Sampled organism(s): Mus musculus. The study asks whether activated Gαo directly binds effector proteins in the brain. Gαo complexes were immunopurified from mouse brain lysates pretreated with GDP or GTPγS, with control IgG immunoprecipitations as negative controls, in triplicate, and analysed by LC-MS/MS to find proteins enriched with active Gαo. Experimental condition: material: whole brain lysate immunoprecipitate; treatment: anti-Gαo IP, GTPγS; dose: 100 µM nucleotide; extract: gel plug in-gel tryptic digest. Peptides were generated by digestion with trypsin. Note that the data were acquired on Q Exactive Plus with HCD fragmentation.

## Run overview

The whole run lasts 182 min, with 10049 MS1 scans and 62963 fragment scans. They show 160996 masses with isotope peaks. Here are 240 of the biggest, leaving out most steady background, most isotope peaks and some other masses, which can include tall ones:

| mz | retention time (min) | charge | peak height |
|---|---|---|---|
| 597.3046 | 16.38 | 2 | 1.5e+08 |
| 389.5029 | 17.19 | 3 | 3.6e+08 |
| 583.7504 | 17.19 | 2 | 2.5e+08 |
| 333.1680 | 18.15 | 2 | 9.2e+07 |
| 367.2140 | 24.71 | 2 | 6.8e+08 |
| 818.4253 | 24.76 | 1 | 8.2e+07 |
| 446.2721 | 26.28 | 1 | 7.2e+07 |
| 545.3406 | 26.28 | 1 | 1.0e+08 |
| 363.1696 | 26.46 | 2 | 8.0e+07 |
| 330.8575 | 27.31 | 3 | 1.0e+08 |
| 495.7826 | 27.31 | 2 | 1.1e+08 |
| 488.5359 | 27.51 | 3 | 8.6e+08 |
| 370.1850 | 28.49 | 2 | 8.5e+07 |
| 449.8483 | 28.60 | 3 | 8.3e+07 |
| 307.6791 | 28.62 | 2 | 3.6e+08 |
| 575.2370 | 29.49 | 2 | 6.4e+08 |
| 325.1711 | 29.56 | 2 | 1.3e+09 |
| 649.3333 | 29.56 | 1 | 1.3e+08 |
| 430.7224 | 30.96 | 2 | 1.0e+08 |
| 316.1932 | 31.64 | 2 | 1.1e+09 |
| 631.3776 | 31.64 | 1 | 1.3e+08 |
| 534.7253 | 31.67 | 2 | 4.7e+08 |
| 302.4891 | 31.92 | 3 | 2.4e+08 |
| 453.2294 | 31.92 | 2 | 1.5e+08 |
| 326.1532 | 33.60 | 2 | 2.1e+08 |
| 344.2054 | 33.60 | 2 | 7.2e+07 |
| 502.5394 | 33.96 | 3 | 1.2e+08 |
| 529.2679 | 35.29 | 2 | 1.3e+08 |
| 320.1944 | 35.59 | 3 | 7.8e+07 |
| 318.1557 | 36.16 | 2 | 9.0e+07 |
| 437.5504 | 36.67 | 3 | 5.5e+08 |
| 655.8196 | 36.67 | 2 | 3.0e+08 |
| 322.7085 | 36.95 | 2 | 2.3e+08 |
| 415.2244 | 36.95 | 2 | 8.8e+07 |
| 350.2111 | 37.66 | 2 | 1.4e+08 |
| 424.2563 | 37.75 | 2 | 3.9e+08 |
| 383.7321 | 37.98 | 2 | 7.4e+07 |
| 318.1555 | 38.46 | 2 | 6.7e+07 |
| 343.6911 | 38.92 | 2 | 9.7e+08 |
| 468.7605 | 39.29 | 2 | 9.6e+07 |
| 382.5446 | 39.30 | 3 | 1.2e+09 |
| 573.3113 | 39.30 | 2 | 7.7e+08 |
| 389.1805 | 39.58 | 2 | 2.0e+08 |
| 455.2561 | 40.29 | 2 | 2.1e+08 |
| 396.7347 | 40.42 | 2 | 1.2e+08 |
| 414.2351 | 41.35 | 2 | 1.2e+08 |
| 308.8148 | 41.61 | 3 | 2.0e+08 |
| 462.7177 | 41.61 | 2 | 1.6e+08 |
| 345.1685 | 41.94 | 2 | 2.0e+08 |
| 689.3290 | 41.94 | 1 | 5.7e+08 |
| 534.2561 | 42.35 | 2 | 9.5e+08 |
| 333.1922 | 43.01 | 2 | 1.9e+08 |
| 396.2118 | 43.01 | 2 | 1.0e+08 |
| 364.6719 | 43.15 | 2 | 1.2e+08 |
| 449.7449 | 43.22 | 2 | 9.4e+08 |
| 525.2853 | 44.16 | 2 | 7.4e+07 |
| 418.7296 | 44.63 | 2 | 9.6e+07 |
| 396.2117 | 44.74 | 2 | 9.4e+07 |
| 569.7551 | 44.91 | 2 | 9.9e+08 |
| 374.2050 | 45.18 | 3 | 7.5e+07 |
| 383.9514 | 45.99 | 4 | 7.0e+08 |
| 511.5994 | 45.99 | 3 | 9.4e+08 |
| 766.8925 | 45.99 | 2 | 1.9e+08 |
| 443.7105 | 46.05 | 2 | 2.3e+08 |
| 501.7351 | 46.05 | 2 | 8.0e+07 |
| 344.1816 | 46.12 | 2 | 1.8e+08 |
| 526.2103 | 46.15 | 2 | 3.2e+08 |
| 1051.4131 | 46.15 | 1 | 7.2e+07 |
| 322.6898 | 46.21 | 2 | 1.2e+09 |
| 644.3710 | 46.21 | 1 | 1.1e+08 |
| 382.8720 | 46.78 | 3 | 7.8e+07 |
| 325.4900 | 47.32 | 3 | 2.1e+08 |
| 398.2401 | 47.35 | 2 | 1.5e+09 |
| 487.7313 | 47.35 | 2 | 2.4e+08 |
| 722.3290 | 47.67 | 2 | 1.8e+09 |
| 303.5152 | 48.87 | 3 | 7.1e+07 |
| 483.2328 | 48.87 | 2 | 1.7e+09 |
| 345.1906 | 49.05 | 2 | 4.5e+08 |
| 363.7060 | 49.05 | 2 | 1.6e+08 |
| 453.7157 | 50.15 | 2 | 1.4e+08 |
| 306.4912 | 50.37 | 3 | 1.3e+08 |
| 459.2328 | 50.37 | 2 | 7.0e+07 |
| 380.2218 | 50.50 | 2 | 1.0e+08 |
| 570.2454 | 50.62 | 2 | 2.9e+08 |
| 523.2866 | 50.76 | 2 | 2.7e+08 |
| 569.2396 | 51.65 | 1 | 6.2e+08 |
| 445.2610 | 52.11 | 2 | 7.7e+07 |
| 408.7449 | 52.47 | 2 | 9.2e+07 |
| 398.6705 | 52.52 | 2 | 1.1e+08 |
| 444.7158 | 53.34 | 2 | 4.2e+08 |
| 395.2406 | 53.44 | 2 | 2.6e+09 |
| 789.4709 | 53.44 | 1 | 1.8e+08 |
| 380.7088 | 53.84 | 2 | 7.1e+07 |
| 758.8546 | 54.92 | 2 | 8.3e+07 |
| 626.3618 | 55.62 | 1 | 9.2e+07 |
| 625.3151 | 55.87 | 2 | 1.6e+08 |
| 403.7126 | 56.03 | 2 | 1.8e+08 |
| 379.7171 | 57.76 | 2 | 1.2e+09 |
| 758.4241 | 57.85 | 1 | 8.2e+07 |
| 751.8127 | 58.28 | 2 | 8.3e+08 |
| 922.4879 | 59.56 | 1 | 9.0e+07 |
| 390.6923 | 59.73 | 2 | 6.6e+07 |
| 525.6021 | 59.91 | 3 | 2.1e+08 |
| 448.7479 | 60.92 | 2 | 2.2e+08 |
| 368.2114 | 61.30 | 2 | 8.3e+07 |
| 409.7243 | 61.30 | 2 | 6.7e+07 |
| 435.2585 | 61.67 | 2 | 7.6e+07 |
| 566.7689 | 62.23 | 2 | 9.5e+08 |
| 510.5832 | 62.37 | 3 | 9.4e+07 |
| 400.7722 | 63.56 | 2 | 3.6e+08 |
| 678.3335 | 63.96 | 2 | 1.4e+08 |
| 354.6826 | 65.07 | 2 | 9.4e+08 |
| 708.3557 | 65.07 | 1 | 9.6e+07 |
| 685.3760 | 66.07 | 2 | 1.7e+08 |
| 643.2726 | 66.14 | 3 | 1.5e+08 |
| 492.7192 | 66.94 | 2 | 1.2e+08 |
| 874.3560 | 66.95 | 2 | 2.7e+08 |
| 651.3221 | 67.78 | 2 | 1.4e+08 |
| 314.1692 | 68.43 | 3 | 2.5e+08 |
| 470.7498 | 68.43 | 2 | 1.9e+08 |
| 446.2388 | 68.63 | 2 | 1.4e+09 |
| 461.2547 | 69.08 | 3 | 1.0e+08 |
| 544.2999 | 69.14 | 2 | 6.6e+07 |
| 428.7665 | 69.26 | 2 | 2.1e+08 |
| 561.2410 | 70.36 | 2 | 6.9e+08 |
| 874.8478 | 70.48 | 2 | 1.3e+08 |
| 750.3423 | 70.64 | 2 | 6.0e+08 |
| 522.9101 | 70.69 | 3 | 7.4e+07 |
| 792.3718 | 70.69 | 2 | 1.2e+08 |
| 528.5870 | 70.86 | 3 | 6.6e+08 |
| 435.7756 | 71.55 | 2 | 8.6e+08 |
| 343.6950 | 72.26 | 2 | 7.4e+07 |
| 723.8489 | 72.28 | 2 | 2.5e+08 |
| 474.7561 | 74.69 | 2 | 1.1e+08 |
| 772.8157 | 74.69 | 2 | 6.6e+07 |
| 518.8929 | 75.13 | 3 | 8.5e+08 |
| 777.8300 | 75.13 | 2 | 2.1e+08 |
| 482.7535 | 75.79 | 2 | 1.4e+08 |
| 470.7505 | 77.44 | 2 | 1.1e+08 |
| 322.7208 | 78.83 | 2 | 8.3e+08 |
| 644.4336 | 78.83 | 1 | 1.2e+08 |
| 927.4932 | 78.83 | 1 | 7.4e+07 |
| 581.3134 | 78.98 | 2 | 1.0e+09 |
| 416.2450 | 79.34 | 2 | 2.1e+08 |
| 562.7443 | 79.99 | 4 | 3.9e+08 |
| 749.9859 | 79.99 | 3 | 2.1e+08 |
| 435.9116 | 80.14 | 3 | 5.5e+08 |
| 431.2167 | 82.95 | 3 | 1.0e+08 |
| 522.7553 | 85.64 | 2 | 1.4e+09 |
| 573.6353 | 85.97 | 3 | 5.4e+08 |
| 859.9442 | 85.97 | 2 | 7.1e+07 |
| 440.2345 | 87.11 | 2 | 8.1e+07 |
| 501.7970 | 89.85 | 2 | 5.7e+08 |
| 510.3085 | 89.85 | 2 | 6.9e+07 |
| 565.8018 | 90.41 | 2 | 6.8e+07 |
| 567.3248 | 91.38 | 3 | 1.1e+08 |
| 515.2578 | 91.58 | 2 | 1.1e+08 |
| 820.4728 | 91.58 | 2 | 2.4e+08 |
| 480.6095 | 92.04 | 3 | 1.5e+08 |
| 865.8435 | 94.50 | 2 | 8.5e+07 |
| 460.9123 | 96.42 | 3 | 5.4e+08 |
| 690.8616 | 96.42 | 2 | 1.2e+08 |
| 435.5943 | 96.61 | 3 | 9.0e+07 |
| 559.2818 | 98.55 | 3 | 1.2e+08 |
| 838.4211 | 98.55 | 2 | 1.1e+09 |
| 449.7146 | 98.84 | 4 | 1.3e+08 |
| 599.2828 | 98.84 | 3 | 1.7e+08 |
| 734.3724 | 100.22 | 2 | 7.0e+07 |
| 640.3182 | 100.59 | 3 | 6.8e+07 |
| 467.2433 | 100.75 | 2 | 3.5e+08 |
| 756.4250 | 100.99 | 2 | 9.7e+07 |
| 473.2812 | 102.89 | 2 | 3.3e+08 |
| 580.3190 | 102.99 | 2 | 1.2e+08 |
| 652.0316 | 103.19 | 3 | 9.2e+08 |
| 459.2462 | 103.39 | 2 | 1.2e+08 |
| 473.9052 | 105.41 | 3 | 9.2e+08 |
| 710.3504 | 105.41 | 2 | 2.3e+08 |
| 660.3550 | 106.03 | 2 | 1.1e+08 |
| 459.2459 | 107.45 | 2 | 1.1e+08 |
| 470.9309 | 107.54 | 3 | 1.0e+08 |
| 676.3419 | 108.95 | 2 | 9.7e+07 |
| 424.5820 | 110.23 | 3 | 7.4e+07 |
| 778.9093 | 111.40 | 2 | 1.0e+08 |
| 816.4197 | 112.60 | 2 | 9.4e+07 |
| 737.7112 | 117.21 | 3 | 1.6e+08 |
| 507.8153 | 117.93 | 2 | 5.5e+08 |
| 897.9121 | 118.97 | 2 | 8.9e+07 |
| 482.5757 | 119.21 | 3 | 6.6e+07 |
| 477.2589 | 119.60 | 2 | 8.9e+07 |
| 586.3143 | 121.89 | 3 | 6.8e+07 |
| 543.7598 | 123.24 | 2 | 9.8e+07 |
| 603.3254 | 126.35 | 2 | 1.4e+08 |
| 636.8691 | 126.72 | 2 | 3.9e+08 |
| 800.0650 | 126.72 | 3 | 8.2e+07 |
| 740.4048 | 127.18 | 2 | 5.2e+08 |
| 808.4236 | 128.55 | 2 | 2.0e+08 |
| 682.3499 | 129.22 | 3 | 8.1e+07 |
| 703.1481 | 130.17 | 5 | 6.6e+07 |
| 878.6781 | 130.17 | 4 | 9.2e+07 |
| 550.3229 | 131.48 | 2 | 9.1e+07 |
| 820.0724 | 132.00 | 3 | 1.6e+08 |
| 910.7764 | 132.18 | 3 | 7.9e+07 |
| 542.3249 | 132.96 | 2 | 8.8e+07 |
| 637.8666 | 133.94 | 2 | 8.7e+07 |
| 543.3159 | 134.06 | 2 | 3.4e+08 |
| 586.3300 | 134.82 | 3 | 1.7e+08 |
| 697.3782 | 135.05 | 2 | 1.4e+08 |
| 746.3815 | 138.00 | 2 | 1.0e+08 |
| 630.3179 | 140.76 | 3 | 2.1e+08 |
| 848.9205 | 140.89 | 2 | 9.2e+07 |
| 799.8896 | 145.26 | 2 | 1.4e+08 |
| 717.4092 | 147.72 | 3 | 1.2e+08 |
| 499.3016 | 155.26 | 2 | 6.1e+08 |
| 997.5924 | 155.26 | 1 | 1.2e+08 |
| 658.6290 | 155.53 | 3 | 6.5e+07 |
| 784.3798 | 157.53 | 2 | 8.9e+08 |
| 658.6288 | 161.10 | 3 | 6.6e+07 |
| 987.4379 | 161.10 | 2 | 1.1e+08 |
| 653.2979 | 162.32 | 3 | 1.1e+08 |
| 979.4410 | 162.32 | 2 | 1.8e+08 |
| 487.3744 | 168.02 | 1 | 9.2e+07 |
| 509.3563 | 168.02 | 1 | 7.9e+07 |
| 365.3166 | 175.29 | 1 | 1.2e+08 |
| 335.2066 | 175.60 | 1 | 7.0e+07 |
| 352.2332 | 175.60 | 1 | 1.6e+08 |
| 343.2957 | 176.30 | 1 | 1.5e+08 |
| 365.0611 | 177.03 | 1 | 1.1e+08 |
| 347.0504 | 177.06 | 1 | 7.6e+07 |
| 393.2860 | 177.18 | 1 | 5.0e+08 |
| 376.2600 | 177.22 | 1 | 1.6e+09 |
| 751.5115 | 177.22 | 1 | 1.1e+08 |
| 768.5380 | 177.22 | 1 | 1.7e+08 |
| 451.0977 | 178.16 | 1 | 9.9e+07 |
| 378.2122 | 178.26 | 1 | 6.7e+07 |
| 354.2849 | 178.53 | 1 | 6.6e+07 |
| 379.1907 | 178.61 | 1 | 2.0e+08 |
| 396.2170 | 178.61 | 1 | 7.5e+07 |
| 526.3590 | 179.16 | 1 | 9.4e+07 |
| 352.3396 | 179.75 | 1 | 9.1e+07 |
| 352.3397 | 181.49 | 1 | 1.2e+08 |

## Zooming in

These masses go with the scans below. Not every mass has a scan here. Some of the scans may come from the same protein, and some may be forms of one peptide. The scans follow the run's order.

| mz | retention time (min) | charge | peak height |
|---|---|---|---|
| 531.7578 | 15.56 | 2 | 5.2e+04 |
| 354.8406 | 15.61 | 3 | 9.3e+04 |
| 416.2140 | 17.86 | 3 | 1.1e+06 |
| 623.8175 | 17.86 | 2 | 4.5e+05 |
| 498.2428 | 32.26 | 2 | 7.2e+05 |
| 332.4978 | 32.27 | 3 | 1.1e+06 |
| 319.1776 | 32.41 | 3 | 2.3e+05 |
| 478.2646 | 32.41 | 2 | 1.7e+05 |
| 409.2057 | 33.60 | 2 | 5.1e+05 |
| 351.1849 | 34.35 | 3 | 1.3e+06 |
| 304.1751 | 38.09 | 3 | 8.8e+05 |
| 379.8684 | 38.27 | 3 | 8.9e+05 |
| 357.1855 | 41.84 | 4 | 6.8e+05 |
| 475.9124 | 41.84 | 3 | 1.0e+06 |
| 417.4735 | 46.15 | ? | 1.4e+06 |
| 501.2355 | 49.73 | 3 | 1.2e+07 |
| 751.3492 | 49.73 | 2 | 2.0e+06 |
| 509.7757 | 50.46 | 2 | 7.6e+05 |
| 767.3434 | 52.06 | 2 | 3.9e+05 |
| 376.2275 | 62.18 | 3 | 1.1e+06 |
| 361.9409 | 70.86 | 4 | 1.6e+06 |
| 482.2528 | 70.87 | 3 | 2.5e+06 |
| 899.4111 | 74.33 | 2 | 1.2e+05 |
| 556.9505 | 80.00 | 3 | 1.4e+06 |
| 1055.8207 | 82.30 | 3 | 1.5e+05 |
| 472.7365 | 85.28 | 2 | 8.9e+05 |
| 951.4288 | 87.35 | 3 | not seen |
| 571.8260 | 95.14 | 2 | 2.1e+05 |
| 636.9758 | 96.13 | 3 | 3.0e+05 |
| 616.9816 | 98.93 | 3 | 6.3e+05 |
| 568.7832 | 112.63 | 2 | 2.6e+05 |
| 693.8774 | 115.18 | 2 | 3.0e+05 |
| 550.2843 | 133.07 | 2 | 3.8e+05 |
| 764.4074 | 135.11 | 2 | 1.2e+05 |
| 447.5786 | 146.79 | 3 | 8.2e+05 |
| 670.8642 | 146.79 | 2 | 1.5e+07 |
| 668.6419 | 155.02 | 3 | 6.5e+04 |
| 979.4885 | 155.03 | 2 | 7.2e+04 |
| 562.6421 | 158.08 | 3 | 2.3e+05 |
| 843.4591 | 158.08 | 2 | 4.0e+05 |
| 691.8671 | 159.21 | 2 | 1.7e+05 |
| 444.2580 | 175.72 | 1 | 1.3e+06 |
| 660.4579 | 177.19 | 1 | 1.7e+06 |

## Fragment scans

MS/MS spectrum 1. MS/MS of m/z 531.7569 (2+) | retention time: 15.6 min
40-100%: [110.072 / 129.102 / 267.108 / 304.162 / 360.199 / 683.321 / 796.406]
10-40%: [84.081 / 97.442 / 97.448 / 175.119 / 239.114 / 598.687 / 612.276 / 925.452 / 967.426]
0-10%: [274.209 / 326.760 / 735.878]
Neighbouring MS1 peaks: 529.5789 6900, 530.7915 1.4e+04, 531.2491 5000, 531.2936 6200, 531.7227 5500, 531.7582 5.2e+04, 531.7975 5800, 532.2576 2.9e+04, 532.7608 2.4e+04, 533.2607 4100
Peak annotations:
immonium H	110.072
y1	175.119
a2	239.114
b2	267.108
y3	360.199
y6	683.321
y7	796.406
y8	925.452
ID: HEIAHDGQR (0.99)
Source protein: Kelch domain-containing protein 10 (Klhdc10, Q6PAR0)

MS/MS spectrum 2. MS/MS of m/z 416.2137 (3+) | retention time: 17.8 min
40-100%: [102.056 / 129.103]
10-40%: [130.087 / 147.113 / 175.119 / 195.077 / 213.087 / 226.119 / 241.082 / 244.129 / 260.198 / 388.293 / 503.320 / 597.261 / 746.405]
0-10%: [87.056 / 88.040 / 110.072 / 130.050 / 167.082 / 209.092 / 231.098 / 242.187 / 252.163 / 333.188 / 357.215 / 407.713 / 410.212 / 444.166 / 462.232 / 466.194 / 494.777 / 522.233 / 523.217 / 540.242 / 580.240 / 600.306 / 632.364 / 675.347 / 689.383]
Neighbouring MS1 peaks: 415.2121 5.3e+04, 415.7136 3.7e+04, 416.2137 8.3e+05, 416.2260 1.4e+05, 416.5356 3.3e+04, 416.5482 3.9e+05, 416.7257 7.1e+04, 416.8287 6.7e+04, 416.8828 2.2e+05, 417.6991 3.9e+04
Peak annotations:
immonium N	87.056
immonium D	88.040
a1	102.056
y1-H2O	129.103
y1-NH3	130.087
y1	147.113
a2	231.098
b2-H2O	241.082
y2-H2O	242.187
int. DK	244.129
y4++	252.163
y2	260.198
int. DKL	357.215
y3	388.293
p-H2O+++	410.212
y9++	494.777
y4	503.320
b5-H2O	540.242
b6-H2O	597.261
y5	632.364
y6	689.383
y7	746.405
ID: EENKGGEDKLK (0.99)
Source protein: 14-3-3 protein epsilon (Ywhae, P62259)

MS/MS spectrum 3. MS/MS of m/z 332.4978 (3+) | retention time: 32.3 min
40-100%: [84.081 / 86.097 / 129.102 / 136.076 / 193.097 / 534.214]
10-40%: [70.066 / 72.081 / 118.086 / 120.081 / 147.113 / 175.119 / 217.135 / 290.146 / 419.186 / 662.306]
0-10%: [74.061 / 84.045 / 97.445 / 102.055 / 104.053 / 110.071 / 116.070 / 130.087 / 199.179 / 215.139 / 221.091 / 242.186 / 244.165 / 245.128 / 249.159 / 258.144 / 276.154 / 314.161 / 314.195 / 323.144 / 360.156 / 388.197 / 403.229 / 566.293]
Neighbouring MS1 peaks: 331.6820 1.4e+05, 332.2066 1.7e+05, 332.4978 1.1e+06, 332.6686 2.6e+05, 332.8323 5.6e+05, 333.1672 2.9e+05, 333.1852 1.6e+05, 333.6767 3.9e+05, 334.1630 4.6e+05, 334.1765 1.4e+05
Peak annotations:
immonium E-H2O	84.045
immonium K-NH3	84.081
immonium L/I	86.097
immonium E	102.055
immonium Y	136.076
y1	175.119
a2	193.097
b2	221.091
int. LK	242.186
y2	290.146
y5-NH3++	323.144
y6++	388.197
y3	419.186
y4	534.214
y5	662.306
ID: GYLKDEDR (0.99)
Source protein: Long-chain-fatty-acid--CoA ligase 6 (Acsl6, Q91WC3)

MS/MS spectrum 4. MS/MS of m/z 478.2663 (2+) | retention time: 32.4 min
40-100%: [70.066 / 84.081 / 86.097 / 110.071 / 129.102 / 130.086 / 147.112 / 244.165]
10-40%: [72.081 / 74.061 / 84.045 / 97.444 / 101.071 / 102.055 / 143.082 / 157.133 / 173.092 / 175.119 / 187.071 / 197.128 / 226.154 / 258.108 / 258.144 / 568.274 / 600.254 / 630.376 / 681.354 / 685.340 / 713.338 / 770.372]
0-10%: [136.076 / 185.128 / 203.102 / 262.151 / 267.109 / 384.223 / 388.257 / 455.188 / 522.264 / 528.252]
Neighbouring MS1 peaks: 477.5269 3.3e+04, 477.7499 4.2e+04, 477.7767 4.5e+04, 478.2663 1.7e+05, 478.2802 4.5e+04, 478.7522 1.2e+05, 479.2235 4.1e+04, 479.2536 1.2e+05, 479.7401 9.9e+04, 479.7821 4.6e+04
Peak annotations:
immonium T	74.061
immonium E-H2O	84.045
immonium K-NH3	84.081
immonium L/I	86.097
immonium Q	101.071
immonium E	102.055
immonium H	110.071
y1-H2O	129.102
y1-NH3	130.086
y1	147.112
y2-NH3	258.144
y6++	384.223
y3	388.257
b4	455.188
b5	568.274
y5	630.376
b6	681.354
ID: STHEILQK (0.99)
Source protein: Phosphorylase b kinase regulatory subunit beta (Phkb, Q7TSH2)

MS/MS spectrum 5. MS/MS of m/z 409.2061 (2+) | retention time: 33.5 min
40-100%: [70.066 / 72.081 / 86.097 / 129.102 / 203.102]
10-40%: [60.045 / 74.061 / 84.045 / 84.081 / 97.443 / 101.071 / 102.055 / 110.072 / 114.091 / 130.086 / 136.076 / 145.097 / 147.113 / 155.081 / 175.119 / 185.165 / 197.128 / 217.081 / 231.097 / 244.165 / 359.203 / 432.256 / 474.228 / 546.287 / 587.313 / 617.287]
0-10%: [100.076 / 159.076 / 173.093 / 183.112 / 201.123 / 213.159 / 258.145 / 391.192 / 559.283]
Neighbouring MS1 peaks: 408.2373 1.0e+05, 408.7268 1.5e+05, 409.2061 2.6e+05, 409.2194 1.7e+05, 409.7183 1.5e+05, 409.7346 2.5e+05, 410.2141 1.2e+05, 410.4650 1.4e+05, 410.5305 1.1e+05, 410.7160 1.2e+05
Peak annotations:
immonium S	60.045
immonium P	70.066
a1	74.061
immonium E-H2O	84.045
immonium L/I	86.097
immonium E	102.055
y1	175.119
a2	203.102
b2	231.097
y3	359.203
y4	474.228
y5	587.313
ID: TELDSPR (0.95)
Source protein: Tenascin-R (Tnr, Q8BYI9) (or a close relative)

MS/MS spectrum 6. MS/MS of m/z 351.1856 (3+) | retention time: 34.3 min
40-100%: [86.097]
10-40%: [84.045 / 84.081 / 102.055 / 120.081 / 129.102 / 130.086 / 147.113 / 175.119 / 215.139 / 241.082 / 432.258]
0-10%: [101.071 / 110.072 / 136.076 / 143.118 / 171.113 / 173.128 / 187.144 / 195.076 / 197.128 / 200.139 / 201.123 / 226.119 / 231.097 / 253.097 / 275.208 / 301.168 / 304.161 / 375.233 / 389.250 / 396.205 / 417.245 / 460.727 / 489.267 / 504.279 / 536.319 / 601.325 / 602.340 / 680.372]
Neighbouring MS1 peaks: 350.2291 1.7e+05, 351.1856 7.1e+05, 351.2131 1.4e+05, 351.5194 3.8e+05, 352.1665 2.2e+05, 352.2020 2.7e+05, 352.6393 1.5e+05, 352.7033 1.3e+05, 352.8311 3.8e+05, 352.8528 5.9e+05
Peak annotations:
immonium E-H2O	84.045
immonium K-NH3	84.081
immonium L/I	86.097
immonium E	102.055
immonium F	120.081
y1-H2O	129.102
y1-NH3	130.086
y1	147.113
a2	215.139
y2	275.208
y3	389.250
y7-H2O++	396.205
y8-H2O++	460.727
y4	536.319
y6	680.372
ID: LEEGSFNKK (0.99)
Source protein: Ras GTPase-activating protein 2 (Rasa2, P58069)

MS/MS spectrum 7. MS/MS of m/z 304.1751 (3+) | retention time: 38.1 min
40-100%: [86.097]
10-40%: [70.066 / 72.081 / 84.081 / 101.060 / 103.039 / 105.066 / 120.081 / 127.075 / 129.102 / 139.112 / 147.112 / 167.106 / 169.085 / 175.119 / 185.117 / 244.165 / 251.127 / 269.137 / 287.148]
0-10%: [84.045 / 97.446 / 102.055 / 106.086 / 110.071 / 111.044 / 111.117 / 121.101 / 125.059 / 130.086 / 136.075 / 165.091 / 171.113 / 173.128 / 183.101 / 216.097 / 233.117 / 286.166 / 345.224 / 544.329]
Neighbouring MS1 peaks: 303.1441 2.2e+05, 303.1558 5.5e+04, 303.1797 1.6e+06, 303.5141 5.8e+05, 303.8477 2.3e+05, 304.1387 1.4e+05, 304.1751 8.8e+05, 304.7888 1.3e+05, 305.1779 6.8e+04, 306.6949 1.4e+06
Peak annotations:
immonium P	70.066
immonium Q-NH3	84.045
immonium L/I	86.097
y1	175.119
y3	345.224
ID: AAQPPTGIR (0.50)
Source protein: MORC family CW-type zinc finger protein 3 (Morc3, F7BJB9), if the peptide is right

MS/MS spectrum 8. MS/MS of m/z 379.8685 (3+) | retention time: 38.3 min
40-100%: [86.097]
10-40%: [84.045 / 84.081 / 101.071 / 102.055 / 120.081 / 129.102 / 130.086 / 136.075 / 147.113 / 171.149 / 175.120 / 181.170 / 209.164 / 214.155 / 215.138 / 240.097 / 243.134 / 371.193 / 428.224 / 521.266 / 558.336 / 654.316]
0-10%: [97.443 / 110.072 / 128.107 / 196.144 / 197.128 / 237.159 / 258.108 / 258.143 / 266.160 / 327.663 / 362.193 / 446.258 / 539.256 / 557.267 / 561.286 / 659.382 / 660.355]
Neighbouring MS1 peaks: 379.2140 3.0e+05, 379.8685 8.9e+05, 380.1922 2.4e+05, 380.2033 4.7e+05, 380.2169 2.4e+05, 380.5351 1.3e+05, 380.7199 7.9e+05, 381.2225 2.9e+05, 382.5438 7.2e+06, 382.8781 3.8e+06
Peak annotations:
immonium E-H2O	84.045
immonium K-NH3	84.081
immonium L/I	86.097
immonium Q	101.071
immonium E	102.055
immonium H	110.072
y1-H2O	129.102
y1-NH3	130.086
y1	147.113
a2	215.138
b2	243.134
y2-H2O	266.160
y6++	327.663
b3	371.193
y4	428.224
y5-H2O	539.256
y5	557.267
y6	654.316
ID: LEQIPEGSHK (0.99)
Source protein: Microtubule-associated protein (Map4, E9PZ43)

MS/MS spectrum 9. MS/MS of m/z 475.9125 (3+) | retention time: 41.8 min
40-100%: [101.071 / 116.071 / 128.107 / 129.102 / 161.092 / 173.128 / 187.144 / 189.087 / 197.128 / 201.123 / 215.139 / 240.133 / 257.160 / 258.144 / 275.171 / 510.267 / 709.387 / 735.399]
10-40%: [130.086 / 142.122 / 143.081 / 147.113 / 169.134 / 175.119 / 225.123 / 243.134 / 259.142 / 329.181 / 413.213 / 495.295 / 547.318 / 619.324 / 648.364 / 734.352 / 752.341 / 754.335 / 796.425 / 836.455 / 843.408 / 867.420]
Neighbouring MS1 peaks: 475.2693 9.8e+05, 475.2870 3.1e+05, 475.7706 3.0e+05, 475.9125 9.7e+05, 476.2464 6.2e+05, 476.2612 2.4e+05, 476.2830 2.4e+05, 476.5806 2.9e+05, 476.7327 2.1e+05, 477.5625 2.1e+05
Peak annotations:
y1-H2O	129.102
y1-NH3	130.086
y1	147.113
a2	161.092
b2	189.087
y2-H2O	258.144
y3	413.213
y4	510.267
y10++	619.324
y6	754.335
y7	867.420
ID: STIEKLDEPHEK (0.99)
Source protein: Ras GTPase-activating protein 2 (Rasa2, P58069)

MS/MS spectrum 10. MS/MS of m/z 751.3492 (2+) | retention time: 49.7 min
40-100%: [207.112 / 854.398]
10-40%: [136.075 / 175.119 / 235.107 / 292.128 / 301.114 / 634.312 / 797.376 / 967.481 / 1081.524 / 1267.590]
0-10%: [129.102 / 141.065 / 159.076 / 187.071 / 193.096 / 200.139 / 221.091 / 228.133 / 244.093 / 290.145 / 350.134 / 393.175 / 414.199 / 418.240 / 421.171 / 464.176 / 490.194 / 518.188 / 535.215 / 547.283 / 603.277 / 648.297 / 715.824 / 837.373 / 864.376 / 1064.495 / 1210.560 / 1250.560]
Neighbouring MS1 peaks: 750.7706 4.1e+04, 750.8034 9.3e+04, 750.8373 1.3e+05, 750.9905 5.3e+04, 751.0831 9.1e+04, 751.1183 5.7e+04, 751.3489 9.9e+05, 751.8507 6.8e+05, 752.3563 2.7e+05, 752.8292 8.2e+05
Peak annotations:
immonium Y	136.075
int. GE-CO	159.076
y1	175.119
int. GE	187.071
int. YG-CO	193.096
int. NI-CO	200.139
a2	207.112
int. YG	221.091
int. NI	228.133
b2	235.107
int. EN	244.093
y2	290.145
b3	292.128
int. GEN	301.114
int. YGE	350.134
a4	393.175
int. GENI	414.199
y3	418.240
b4	421.171
int. YGEN	464.176
b5-NH3	518.188
b5	535.215
y4	547.283
y5	634.312
b6	648.297
y12++	715.824
y6	797.376
y7-NH3	837.373
y7	854.398
y8	967.481
y9-NH3	1064.495
y9	1081.524
y10	1210.560
y11-NH3	1250.560
y11	1267.590
ID: AYGENIGYSEKDR (0.99)
Source protein: Sodium/potassium-transporting ATPase subunit beta-1 (Atp1b1, P14094)

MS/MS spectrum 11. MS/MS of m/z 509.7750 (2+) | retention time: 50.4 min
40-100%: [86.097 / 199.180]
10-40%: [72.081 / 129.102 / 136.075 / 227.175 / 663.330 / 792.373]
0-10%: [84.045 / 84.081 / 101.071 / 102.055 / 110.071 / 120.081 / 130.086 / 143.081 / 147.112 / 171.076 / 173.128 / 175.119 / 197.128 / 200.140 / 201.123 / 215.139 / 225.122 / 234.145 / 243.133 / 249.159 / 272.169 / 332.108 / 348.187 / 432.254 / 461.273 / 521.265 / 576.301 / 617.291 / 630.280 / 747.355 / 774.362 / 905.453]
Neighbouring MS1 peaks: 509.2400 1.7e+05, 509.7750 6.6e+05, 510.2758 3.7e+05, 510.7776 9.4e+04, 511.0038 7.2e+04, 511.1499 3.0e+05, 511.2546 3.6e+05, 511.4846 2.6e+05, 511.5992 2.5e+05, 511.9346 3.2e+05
Peak annotations:
immonium E-H2O	84.045
immonium K-NH3	84.081
immonium L/I	86.097
immonium E	102.055
y1-H2O	129.102
y1-NH3	130.086
y1	147.112
a2	199.180
int. IE-CO	215.139
int. IE-H2O	225.122
b2	227.175
y2	234.145
int. IE	243.133
int. ESD	332.108
y3	348.187
y4	461.273
y5	576.301
y6	663.330
y7-H2O	774.362
y7	792.373
y8	905.453
ID: LIESDLNSK (0.99)
Source protein: Protein phosphatase 1 regulatory subunit 12B (Ppp1r12b, Q8BG95)

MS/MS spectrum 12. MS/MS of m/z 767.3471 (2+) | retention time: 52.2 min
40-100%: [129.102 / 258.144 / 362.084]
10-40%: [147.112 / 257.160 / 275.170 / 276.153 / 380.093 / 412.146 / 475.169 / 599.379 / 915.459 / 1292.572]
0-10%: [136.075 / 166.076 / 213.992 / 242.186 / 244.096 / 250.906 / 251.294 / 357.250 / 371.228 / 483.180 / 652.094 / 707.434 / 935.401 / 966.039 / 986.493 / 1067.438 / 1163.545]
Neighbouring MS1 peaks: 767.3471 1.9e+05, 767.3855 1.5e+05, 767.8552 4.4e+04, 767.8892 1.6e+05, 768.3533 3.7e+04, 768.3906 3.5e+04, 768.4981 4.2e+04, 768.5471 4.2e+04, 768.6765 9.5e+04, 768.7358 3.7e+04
Peak annotations: none made
ID: not identified

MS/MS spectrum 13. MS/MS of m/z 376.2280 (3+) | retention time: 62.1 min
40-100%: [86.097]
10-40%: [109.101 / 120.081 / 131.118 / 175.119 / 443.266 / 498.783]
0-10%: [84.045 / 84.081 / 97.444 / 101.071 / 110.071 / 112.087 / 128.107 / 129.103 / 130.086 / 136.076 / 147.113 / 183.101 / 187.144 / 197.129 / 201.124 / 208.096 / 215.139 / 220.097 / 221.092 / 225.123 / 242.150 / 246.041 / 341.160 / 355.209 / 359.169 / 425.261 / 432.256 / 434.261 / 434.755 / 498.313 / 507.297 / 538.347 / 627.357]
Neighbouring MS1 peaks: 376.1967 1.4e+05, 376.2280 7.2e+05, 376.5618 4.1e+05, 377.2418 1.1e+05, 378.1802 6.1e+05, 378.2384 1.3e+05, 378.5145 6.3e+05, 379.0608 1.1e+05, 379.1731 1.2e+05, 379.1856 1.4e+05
Peak annotations:
immonium E-H2O	84.045
immonium L/I	86.097
immonium Q	101.071
immonium R-NH3	112.087
y1	175.119
b2-NH3	225.123
b2	242.150
y7-H2O++	434.261
y7-NH3++	434.755
y7++	443.266
y4-NH3	498.313
y8-NH3++	498.783
y8++	507.297
y5-NH3	627.357
ID: LQQLEALRR (0.90)
Source protein: Aldehyde dehydrogenase family 3 member A2 (Aldh3a2, P47740)

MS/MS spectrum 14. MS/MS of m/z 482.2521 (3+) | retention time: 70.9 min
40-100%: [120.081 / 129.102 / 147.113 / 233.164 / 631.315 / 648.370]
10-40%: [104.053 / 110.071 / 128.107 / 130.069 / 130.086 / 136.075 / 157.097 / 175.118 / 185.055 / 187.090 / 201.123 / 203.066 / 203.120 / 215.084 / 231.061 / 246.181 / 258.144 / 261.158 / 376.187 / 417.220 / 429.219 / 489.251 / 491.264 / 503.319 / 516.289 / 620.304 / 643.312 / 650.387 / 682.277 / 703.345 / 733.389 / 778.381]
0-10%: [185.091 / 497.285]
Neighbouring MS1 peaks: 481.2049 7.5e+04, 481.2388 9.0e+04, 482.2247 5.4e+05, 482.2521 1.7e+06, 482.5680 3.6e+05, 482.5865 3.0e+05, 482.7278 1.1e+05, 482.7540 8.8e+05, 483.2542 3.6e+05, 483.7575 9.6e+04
Peak annotations:
immonium H	110.071
immonium F	120.081
y1-H2O	129.102
y1-NH3	130.086
y1	147.113
int. DIF	376.187
y4	503.319
y5	650.387
b6	682.277
ID: GKEHDDIFDKLK (0.90)
Source protein: Dynamin-like GTPase OPA1, mitochondrial (Opa1, P58281)

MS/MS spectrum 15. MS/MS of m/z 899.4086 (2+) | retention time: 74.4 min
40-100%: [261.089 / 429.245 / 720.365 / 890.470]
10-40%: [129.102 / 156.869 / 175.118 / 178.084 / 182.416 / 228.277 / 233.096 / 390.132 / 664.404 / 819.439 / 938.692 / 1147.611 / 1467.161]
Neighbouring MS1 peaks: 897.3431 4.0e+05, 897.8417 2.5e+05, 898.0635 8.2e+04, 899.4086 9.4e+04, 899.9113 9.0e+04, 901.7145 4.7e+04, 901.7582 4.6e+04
Peak annotations:
y1-H2O	129.102
a2	233.096
b2	261.089
b3	390.132
y4	429.245
y6	720.365
y7	819.439
y8	890.470
y11	1147.611
ID: MEETC(cam)GSIAVYQGPQK (0.90)
Source protein: Ras GTPase-activating protein 2 (Rasa2, P58069)

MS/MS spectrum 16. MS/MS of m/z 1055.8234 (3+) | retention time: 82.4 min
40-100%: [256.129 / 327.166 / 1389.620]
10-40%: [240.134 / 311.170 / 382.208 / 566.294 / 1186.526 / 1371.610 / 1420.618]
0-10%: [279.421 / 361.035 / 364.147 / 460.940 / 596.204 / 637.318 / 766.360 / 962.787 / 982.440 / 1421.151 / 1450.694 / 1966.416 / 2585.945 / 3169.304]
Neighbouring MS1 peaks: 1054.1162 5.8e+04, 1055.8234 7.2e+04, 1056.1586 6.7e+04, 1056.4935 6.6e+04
Peak annotations:
int. AAP	240.134
b3	256.129
int. AAAP	311.170
b4	327.166
int. PAAAA	382.208
b7	566.294
b8	637.318
y28++	1371.610
y12	1389.620
ID: (ac)-AAAAPAAAASPEAPAVSGSADPETGDEDSREVR (0.60)
Source protein: Ras GTPase-activating protein 2 (Rasa2, P58069), if the peptide is right

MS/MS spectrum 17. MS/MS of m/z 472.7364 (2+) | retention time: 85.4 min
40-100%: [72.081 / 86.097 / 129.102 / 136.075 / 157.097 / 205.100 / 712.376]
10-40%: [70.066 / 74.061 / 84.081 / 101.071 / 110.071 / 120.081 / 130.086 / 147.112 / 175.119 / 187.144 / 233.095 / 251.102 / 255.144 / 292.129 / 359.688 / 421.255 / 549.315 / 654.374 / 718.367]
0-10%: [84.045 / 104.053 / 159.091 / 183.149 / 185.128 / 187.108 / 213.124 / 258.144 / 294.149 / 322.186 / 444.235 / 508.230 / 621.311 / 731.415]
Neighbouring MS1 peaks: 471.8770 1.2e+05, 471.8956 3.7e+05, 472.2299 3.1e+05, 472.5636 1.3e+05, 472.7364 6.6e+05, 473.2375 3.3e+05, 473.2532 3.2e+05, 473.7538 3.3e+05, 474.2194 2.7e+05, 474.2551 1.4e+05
Peak annotations:
immonium V	72.081
a1	74.061
immonium Q-NH3	84.045
immonium Q	101.071
immonium M	104.053
immonium F	120.081
immonium Y	136.075
y1	175.119
a2	205.100
b2	233.095
int. YQ	292.129
y2	322.186
y3	421.255
y4	549.315
y5	712.376
ID: TMYQVFR (0.99)
Source protein: Long-chain-fatty-acid--CoA ligase 6 (Acsl6, Q91WC3)

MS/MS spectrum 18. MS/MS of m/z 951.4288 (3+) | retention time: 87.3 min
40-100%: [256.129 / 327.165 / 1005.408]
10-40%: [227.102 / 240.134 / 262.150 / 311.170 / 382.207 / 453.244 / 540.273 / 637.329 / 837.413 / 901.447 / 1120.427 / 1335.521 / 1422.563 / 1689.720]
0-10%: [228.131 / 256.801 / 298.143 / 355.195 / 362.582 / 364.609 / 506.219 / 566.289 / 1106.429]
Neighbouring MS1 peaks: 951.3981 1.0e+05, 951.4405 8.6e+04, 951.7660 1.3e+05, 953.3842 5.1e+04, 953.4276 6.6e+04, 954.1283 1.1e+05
Peak annotations:
int. PE	227.102
a3	228.131
int. AAP	240.134
b3	256.129
y2	262.150
int. AAAP	311.170
b4	327.165
int. PAVS	355.195
int. PAAAA	382.207
int. PAAAAA	453.244
y4	506.219
b7	566.289
b8	637.329
y9	1005.408
y10	1120.427
y13	1335.521
y14	1422.563
y17	1689.720
ID: (ac)-AAAAPAAAAASPEAPAVSGSADPETGDEDSR (0.90)
Source protein: a variant or close relative of Ras GTPase-activating protein 2 (Rasa2, P58069)

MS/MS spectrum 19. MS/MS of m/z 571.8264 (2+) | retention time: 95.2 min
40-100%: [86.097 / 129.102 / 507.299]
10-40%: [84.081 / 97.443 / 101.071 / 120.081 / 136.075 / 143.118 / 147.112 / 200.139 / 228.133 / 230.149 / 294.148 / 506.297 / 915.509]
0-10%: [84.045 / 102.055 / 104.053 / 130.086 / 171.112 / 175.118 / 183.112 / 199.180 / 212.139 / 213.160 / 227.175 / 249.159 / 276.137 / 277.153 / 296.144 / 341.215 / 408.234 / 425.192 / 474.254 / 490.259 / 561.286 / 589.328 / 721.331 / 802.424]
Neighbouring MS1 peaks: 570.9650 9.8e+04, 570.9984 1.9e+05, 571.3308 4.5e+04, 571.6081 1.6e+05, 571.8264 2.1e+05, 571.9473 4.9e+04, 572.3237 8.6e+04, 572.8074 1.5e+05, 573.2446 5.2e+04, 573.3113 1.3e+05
Peak annotations:
immonium E-H2O	84.045
immonium K-NH3	84.081
immonium L/I	86.097
immonium Q	101.071
immonium E	102.055
y1-H2O	129.102
y1-NH3	130.086
y1	147.112
a2	200.139
b2	228.133
y2-H2O	230.149
b3	341.215
y4	474.254
y5	561.286
y7	802.424
y8	915.509
ID: NLLQLSPETK (0.99)
Source protein: Ubiquitin conjugation factor E4 A (Ube4a, E9Q735)

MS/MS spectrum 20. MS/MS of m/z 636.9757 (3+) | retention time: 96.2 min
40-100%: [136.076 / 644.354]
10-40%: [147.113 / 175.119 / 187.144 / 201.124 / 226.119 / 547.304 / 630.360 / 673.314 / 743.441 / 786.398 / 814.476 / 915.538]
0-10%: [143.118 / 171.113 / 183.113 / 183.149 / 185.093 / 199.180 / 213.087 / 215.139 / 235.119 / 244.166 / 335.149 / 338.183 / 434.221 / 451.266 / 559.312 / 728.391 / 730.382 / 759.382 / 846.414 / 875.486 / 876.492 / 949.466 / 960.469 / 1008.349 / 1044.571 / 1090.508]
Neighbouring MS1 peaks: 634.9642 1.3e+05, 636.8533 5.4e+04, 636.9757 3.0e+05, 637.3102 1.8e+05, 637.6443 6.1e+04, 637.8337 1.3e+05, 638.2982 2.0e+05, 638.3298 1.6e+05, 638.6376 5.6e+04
Peak annotations:
immonium Y	136.076
y1	175.119
int. DP-CO	185.093
int. DP	213.087
b2-NH3	226.119
y2	335.149
y3	434.221
y4	547.304
y5	644.354
b6	673.314
y6	759.382
b7	786.398
y7	846.414
b8	949.466
ID: NKSEVDLYNSDPLVC(cam)R (0.99)
Source protein: Monoglyceride lipase (Mgll, O35678)

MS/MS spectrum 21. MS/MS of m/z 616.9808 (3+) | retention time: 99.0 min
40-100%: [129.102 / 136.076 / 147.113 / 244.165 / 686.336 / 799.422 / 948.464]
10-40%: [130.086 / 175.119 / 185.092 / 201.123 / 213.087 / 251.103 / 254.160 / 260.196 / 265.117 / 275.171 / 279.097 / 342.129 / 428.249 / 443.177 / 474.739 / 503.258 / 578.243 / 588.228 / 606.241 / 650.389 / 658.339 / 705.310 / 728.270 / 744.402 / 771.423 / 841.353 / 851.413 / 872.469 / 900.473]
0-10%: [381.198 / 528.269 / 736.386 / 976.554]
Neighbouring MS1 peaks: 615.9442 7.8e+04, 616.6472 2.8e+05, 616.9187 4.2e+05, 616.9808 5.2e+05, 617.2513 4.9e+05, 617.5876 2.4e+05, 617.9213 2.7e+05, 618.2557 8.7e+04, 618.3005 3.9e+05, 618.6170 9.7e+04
Peak annotations: none made
ID: no peptide assigned

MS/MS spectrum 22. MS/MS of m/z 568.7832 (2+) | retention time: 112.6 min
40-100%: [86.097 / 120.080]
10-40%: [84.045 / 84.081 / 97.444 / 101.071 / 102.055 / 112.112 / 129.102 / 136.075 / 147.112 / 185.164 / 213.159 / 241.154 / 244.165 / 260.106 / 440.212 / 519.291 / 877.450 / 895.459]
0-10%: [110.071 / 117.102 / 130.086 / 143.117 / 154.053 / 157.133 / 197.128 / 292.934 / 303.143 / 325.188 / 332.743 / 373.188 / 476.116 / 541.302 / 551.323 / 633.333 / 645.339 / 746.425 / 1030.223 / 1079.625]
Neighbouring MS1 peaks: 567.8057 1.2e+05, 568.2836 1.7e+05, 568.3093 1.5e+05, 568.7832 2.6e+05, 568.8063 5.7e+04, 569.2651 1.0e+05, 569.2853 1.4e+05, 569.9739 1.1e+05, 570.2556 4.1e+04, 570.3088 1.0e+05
Peak annotations:
immonium Q-NH3	84.045
immonium K-NH3	84.081
immonium L/I	86.097
immonium Q	101.071
immonium F	120.080
y1-H2O	129.102
y1-NH3	130.086
y1	147.112
b2	260.106
int. LNP	325.188
int. PFQ	373.188
y4	519.291
y5	633.333
y7	877.450
ID: VC(cam)MLNPFQK (0.99)
Source protein: Endothelin receptor type B (Ednrb, P48302)

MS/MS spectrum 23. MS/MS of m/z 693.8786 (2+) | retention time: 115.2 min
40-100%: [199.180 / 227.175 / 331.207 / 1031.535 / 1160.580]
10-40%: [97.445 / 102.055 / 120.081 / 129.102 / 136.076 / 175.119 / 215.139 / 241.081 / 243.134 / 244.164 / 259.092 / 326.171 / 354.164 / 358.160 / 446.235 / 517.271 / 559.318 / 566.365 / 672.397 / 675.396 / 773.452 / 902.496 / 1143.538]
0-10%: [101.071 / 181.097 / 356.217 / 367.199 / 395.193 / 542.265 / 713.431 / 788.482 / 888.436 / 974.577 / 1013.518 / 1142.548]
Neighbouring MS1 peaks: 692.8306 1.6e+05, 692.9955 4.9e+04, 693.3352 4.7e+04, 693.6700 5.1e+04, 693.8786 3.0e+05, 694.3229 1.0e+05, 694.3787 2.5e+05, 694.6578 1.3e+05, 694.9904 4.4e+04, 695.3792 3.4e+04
Peak annotations:
immonium E	102.055
y1	175.119
a2	199.180
int. TL	215.139
b2	227.175
int. EE-H2O	241.081
int. LE	243.134
int. EE	259.092
y3	331.207
b3	356.217
y4	446.235
y5	559.318
y6	672.397
y7	773.452
y8	902.496
y9-H2O	1013.518
y9	1031.535
y10-NH3	1143.538
y10	1160.580
ID: LLEEETLIDGVR (0.99)
Source protein: Cholesterol 24-hydroxylase (Cyp46a1, Q9WVK8)

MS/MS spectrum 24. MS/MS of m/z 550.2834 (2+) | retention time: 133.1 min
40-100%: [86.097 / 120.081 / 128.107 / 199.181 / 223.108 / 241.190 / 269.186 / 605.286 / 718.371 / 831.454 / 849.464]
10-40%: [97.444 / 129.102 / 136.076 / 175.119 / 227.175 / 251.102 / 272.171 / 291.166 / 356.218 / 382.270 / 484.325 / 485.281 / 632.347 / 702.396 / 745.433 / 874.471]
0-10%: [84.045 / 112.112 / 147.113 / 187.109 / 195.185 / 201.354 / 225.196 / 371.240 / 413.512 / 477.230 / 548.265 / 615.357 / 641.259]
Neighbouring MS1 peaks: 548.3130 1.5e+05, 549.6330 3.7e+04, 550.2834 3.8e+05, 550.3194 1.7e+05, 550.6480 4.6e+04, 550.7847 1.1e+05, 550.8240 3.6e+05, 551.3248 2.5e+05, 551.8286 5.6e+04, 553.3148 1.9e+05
Peak annotations:
immonium L/I	86.097
immonium F	120.081
immonium Y	136.076
y1	175.119
a2	223.108
b2	251.102
y2	272.171
y3	371.240
y4	484.325
y6	702.396
y7-H2O	831.454
y7	849.464
ID: SYFSMLVPR (0.99)
Source protein: Protein phosphatase 1 regulatory subunit 12B (Ppp1r12b, Q8BG95)

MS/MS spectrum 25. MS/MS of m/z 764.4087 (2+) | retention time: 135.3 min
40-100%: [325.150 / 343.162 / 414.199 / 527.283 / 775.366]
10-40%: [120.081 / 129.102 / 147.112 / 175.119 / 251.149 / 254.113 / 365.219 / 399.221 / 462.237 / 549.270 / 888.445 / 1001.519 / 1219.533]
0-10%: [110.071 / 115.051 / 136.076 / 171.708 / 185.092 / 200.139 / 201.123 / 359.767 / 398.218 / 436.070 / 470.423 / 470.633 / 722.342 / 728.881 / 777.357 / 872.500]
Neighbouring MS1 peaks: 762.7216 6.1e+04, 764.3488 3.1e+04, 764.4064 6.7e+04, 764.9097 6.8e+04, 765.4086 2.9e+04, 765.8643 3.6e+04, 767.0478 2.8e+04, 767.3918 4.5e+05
Peak annotations:
y1-H2O	129.102
y1	147.112
b2	185.092
b3-H2O	254.113
b4-H2O	325.150
b4	343.162
b5	414.199
y4	462.237
b6	527.283
y5	549.270
y7	775.366
y8	888.445
y9	1001.519
ID: (ac)-AASAALILPESPSMK (0.99)
Source protein: COMM domain-containing protein 10 (Commd10, Q8JZY2)

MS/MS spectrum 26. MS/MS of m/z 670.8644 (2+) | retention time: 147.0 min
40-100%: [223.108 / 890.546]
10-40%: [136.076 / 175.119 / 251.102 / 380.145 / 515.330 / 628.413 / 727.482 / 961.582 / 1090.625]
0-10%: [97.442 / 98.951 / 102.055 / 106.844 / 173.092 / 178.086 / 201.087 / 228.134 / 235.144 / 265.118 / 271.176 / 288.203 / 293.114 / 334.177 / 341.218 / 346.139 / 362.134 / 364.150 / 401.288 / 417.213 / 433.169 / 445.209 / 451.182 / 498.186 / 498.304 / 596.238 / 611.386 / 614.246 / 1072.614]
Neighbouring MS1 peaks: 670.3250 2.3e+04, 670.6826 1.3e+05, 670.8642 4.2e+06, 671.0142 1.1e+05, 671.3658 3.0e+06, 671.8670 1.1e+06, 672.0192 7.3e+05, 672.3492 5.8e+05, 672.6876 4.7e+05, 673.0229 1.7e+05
Peak annotations:
immonium E	102.055
immonium Y	136.076
int. EA-CO	173.092
y1	175.119
int. EA	201.087
a2	223.108
int. LN	228.134
b2	251.102
int. YE-CO	265.118
y2-NH3	271.176
y2	288.203
int. YE	293.114
int. AYV	334.177
int. LNI	341.218
int. YEA-H2O	346.139
b3-H2O	362.134
int. YEA	364.150
b3	380.145
y3	401.288
b4-H2O	433.169
b4	451.182
y4-NH3	498.304
y4	515.330
b5-H2O	596.238
y5-NH3	611.386
b5	614.246
y5	628.413
y6	727.482
y7	890.546
y8	961.582
y9-H2O	1072.614
y9	1090.625
ID: SYEAYVLNIIR (0.99)
Source protein: Sodium/potassium-transporting ATPase subunit beta-1 (Atp1b1, P14094)

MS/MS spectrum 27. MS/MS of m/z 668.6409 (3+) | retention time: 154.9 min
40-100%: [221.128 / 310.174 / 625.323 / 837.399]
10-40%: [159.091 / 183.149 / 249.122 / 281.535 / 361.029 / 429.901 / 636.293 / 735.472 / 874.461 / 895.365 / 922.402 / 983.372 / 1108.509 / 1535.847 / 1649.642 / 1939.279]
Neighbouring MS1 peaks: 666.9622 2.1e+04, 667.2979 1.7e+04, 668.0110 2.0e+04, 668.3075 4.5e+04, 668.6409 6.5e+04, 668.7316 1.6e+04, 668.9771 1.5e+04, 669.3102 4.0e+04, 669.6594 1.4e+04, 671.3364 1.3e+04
Peak annotations:
immonium W	159.091
a2	221.128
b2	249.122
y2	310.174
y5	625.323
y7	837.399
b7	922.402
ID: TFDEWKDMIPDLSDYK picked at isotope +1 (0.90)
Source protein: Dynamin-like GTPase OPA1, mitochondrial (Opa1, P58281)

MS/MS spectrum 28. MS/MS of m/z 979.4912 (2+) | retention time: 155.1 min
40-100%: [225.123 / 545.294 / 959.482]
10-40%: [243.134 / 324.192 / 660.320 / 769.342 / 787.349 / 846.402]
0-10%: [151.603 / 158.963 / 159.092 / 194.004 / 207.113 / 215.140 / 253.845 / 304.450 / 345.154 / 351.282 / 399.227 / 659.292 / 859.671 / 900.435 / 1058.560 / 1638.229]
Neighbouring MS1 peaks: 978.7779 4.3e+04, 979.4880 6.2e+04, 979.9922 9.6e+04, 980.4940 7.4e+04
Peak annotations: none made
ID: no confident match

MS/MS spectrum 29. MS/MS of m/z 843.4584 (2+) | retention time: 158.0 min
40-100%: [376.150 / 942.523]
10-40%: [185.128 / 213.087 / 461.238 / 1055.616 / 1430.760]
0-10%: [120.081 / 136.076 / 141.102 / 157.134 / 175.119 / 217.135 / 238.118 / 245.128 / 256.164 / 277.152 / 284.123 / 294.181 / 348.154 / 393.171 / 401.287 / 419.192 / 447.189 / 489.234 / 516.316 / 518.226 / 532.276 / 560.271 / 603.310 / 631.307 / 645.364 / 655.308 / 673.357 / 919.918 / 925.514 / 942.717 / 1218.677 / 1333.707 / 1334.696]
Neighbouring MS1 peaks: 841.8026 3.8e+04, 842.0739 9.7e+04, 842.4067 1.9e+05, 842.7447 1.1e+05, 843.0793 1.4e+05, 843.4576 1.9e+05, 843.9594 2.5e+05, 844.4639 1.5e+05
Peak annotations:
immonium Y	136.076
a2	157.134
y1	175.119
b2	185.128
int. PD	213.087
b3	256.164
int. APD	284.123
int. PDY	376.150
y3	401.287
int. APDY	447.189
int. PDYI	489.234
y4	516.316
b6	631.307
y5	645.364
y8-NH3	925.514
y8	942.523
y9	1055.616
y10	1218.677
y11	1333.707
y12	1430.760
ID: IAAPDYIPTVEDILR (0.99)
Source protein: Guanine nucleotide-binding protein G(z) subunit alpha (Gnaz, O70443)

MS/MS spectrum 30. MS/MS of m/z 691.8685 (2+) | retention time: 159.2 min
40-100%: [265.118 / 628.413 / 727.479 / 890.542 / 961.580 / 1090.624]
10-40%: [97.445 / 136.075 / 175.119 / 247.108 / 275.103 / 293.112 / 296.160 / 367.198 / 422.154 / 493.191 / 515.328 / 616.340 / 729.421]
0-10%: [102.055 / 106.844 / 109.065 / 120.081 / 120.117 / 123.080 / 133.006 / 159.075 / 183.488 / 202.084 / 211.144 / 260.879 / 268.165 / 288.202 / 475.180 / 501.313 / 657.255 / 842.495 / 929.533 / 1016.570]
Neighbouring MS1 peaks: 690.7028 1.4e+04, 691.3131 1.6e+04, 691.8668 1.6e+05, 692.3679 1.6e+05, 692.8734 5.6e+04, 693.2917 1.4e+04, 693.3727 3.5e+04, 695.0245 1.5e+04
Compared with scan 26, this peptide measures about 42.01 Da heavier. Shared peaks include that scan's y1, y2, y4, y5, y6, y7, y8 and y9. Shifted by that mass: scan 26's b2 to 293.112, b3 to 422.154, b4 to 493.191.
Peak annotations:
a1	102.055
immonium Y	136.075
y1	175.119
a2	265.118
b2-H2O	275.103
y2	288.202
b2	293.112
b3	422.154
b4-H2O	475.180
b4	493.191
y4	515.328
y5	628.413
y6	727.479
y7	890.542
y8	961.580
y9	1090.624
ID: (ac)-SYEAYVLNIIR (0.80)
Source protein: Sodium/potassium-transporting ATPase subunit beta-1 (Atp1b1, P14094), if the peptide is right

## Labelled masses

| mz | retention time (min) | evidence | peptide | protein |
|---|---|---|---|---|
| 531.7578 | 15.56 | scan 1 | HEIAHDGQR | Klhdc10 |
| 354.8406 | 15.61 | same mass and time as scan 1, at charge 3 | HEIAHDGQR | Klhdc10 |
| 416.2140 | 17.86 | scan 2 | EENKGGEDKLK | Ywhae |
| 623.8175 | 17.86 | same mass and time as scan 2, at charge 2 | EENKGGEDKLK | Ywhae |
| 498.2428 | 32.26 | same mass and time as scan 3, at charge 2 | GYLKDEDR | Acsl6 |
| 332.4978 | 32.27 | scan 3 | GYLKDEDR | Acsl6 |
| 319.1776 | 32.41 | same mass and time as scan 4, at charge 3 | STHEILQK | Phkb |
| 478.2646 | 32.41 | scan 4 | STHEILQK | Phkb |
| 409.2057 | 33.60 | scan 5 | TELDSPR | Tnr (or a close relative) |
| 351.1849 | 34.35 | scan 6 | LEEGSFNKK | Rasa2 |
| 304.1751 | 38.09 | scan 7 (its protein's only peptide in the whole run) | AAQPPTGIR (only a guess) | Morc3, if the peptide is right (rests on one peptide) |
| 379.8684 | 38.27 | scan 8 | LEQIPEGSHK | Map4 |
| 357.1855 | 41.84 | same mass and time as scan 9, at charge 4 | STIEKLDEPHEK | Rasa2 |
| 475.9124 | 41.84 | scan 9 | STIEKLDEPHEK | Rasa2 |
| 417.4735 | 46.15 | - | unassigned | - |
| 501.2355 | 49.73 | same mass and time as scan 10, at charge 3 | AYGENIGYSEKDR | Atp1b1 |
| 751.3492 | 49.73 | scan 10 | AYGENIGYSEKDR | Atp1b1 |
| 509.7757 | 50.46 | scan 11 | LIESDLNSK | Ppp1r12b |
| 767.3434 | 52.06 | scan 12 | unassigned | - |
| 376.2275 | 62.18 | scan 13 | LQQLEALRR | Aldh3a2 |
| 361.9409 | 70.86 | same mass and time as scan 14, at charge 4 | GKEHDDIFDKLK | Opa1 |
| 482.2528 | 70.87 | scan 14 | GKEHDDIFDKLK | Opa1 |
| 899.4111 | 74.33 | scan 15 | MEETC(cam)GSIAVYQGPQK | Rasa2 |
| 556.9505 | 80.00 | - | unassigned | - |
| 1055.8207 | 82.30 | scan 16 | (ac)-AAAAPAAAASPEAPAVSGSADPETGDEDSREVR (uncertain) | Rasa2, if the peptide is right |
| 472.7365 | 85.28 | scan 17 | TMYQVFR | Acsl6 |
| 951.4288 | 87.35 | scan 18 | (ac)-AAAAPAAAAASPEAPAVSGSADPETGDEDSR | a variant or close relative of Rasa2 |
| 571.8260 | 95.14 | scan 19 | NLLQLSPETK | Ube4a |
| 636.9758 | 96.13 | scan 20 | NKSEVDLYNSDPLVC(cam)R | Mgll |
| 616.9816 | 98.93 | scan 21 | unassigned | - |
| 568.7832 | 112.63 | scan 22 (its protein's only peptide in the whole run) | VC(cam)MLNPFQK | Ednrb (rests on one peptide) |
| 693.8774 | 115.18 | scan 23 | LLEEETLIDGVR | Cyp46a1 |
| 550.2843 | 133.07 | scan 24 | SYFSMLVPR | Ppp1r12b |
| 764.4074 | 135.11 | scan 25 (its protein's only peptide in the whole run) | (ac)-AASAALILPESPSMK | Commd10 (rests on one peptide) |
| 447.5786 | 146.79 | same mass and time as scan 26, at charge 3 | SYEAYVLNIIR | Atp1b1 |
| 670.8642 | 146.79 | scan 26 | SYEAYVLNIIR | Atp1b1 |
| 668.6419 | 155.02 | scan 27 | TFDEWKDMIPDLSDYK picked at isotope +1 | Opa1 |
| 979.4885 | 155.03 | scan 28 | unassigned | - |
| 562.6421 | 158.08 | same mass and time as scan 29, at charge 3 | IAAPDYIPTVEDILR | Gnaz |
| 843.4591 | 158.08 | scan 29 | IAAPDYIPTVEDILR | Gnaz |
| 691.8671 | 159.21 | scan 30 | (ac)-SYEAYVLNIIR (uncertain) | Atp1b1, if the peptide is right |
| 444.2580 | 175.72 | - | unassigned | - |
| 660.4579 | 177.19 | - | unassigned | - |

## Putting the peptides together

- Scans 3 and 17: 2 peptides of Long-chain-fatty-acid--CoA ligase 6 (Acsl6, Q91WC3). These scans cover residues 91-97 and 518-525 of its 697 residues.
- Scans 6, 9, 15 and 18: 4 peptides of Ras GTPase-activating protein 2 (Rasa2, P58069) or of its close relatives. Scan 16 may belong here too.
- Scans 10 and 26: 2 peptides of Sodium/potassium-transporting ATPase subunit beta-1 (Atp1b1, P14094). These scans cover residues 97-107 and 279-291 of its 304 residues. Scan 30 may belong here too.
- Scans 11 and 24: 2 peptides of Protein phosphatase 1 regulatory subunit 12B (Ppp1r12b, Q8BG95). These scans cover residues 318-326 and 491-499 of its 976 residues.
- Scans 14 and 27: 2 peptides of Dynamin-like GTPase OPA1, mitochondrial (Opa1, P58281). These scans cover residues 118-133 and 690-701 of its 960 residues.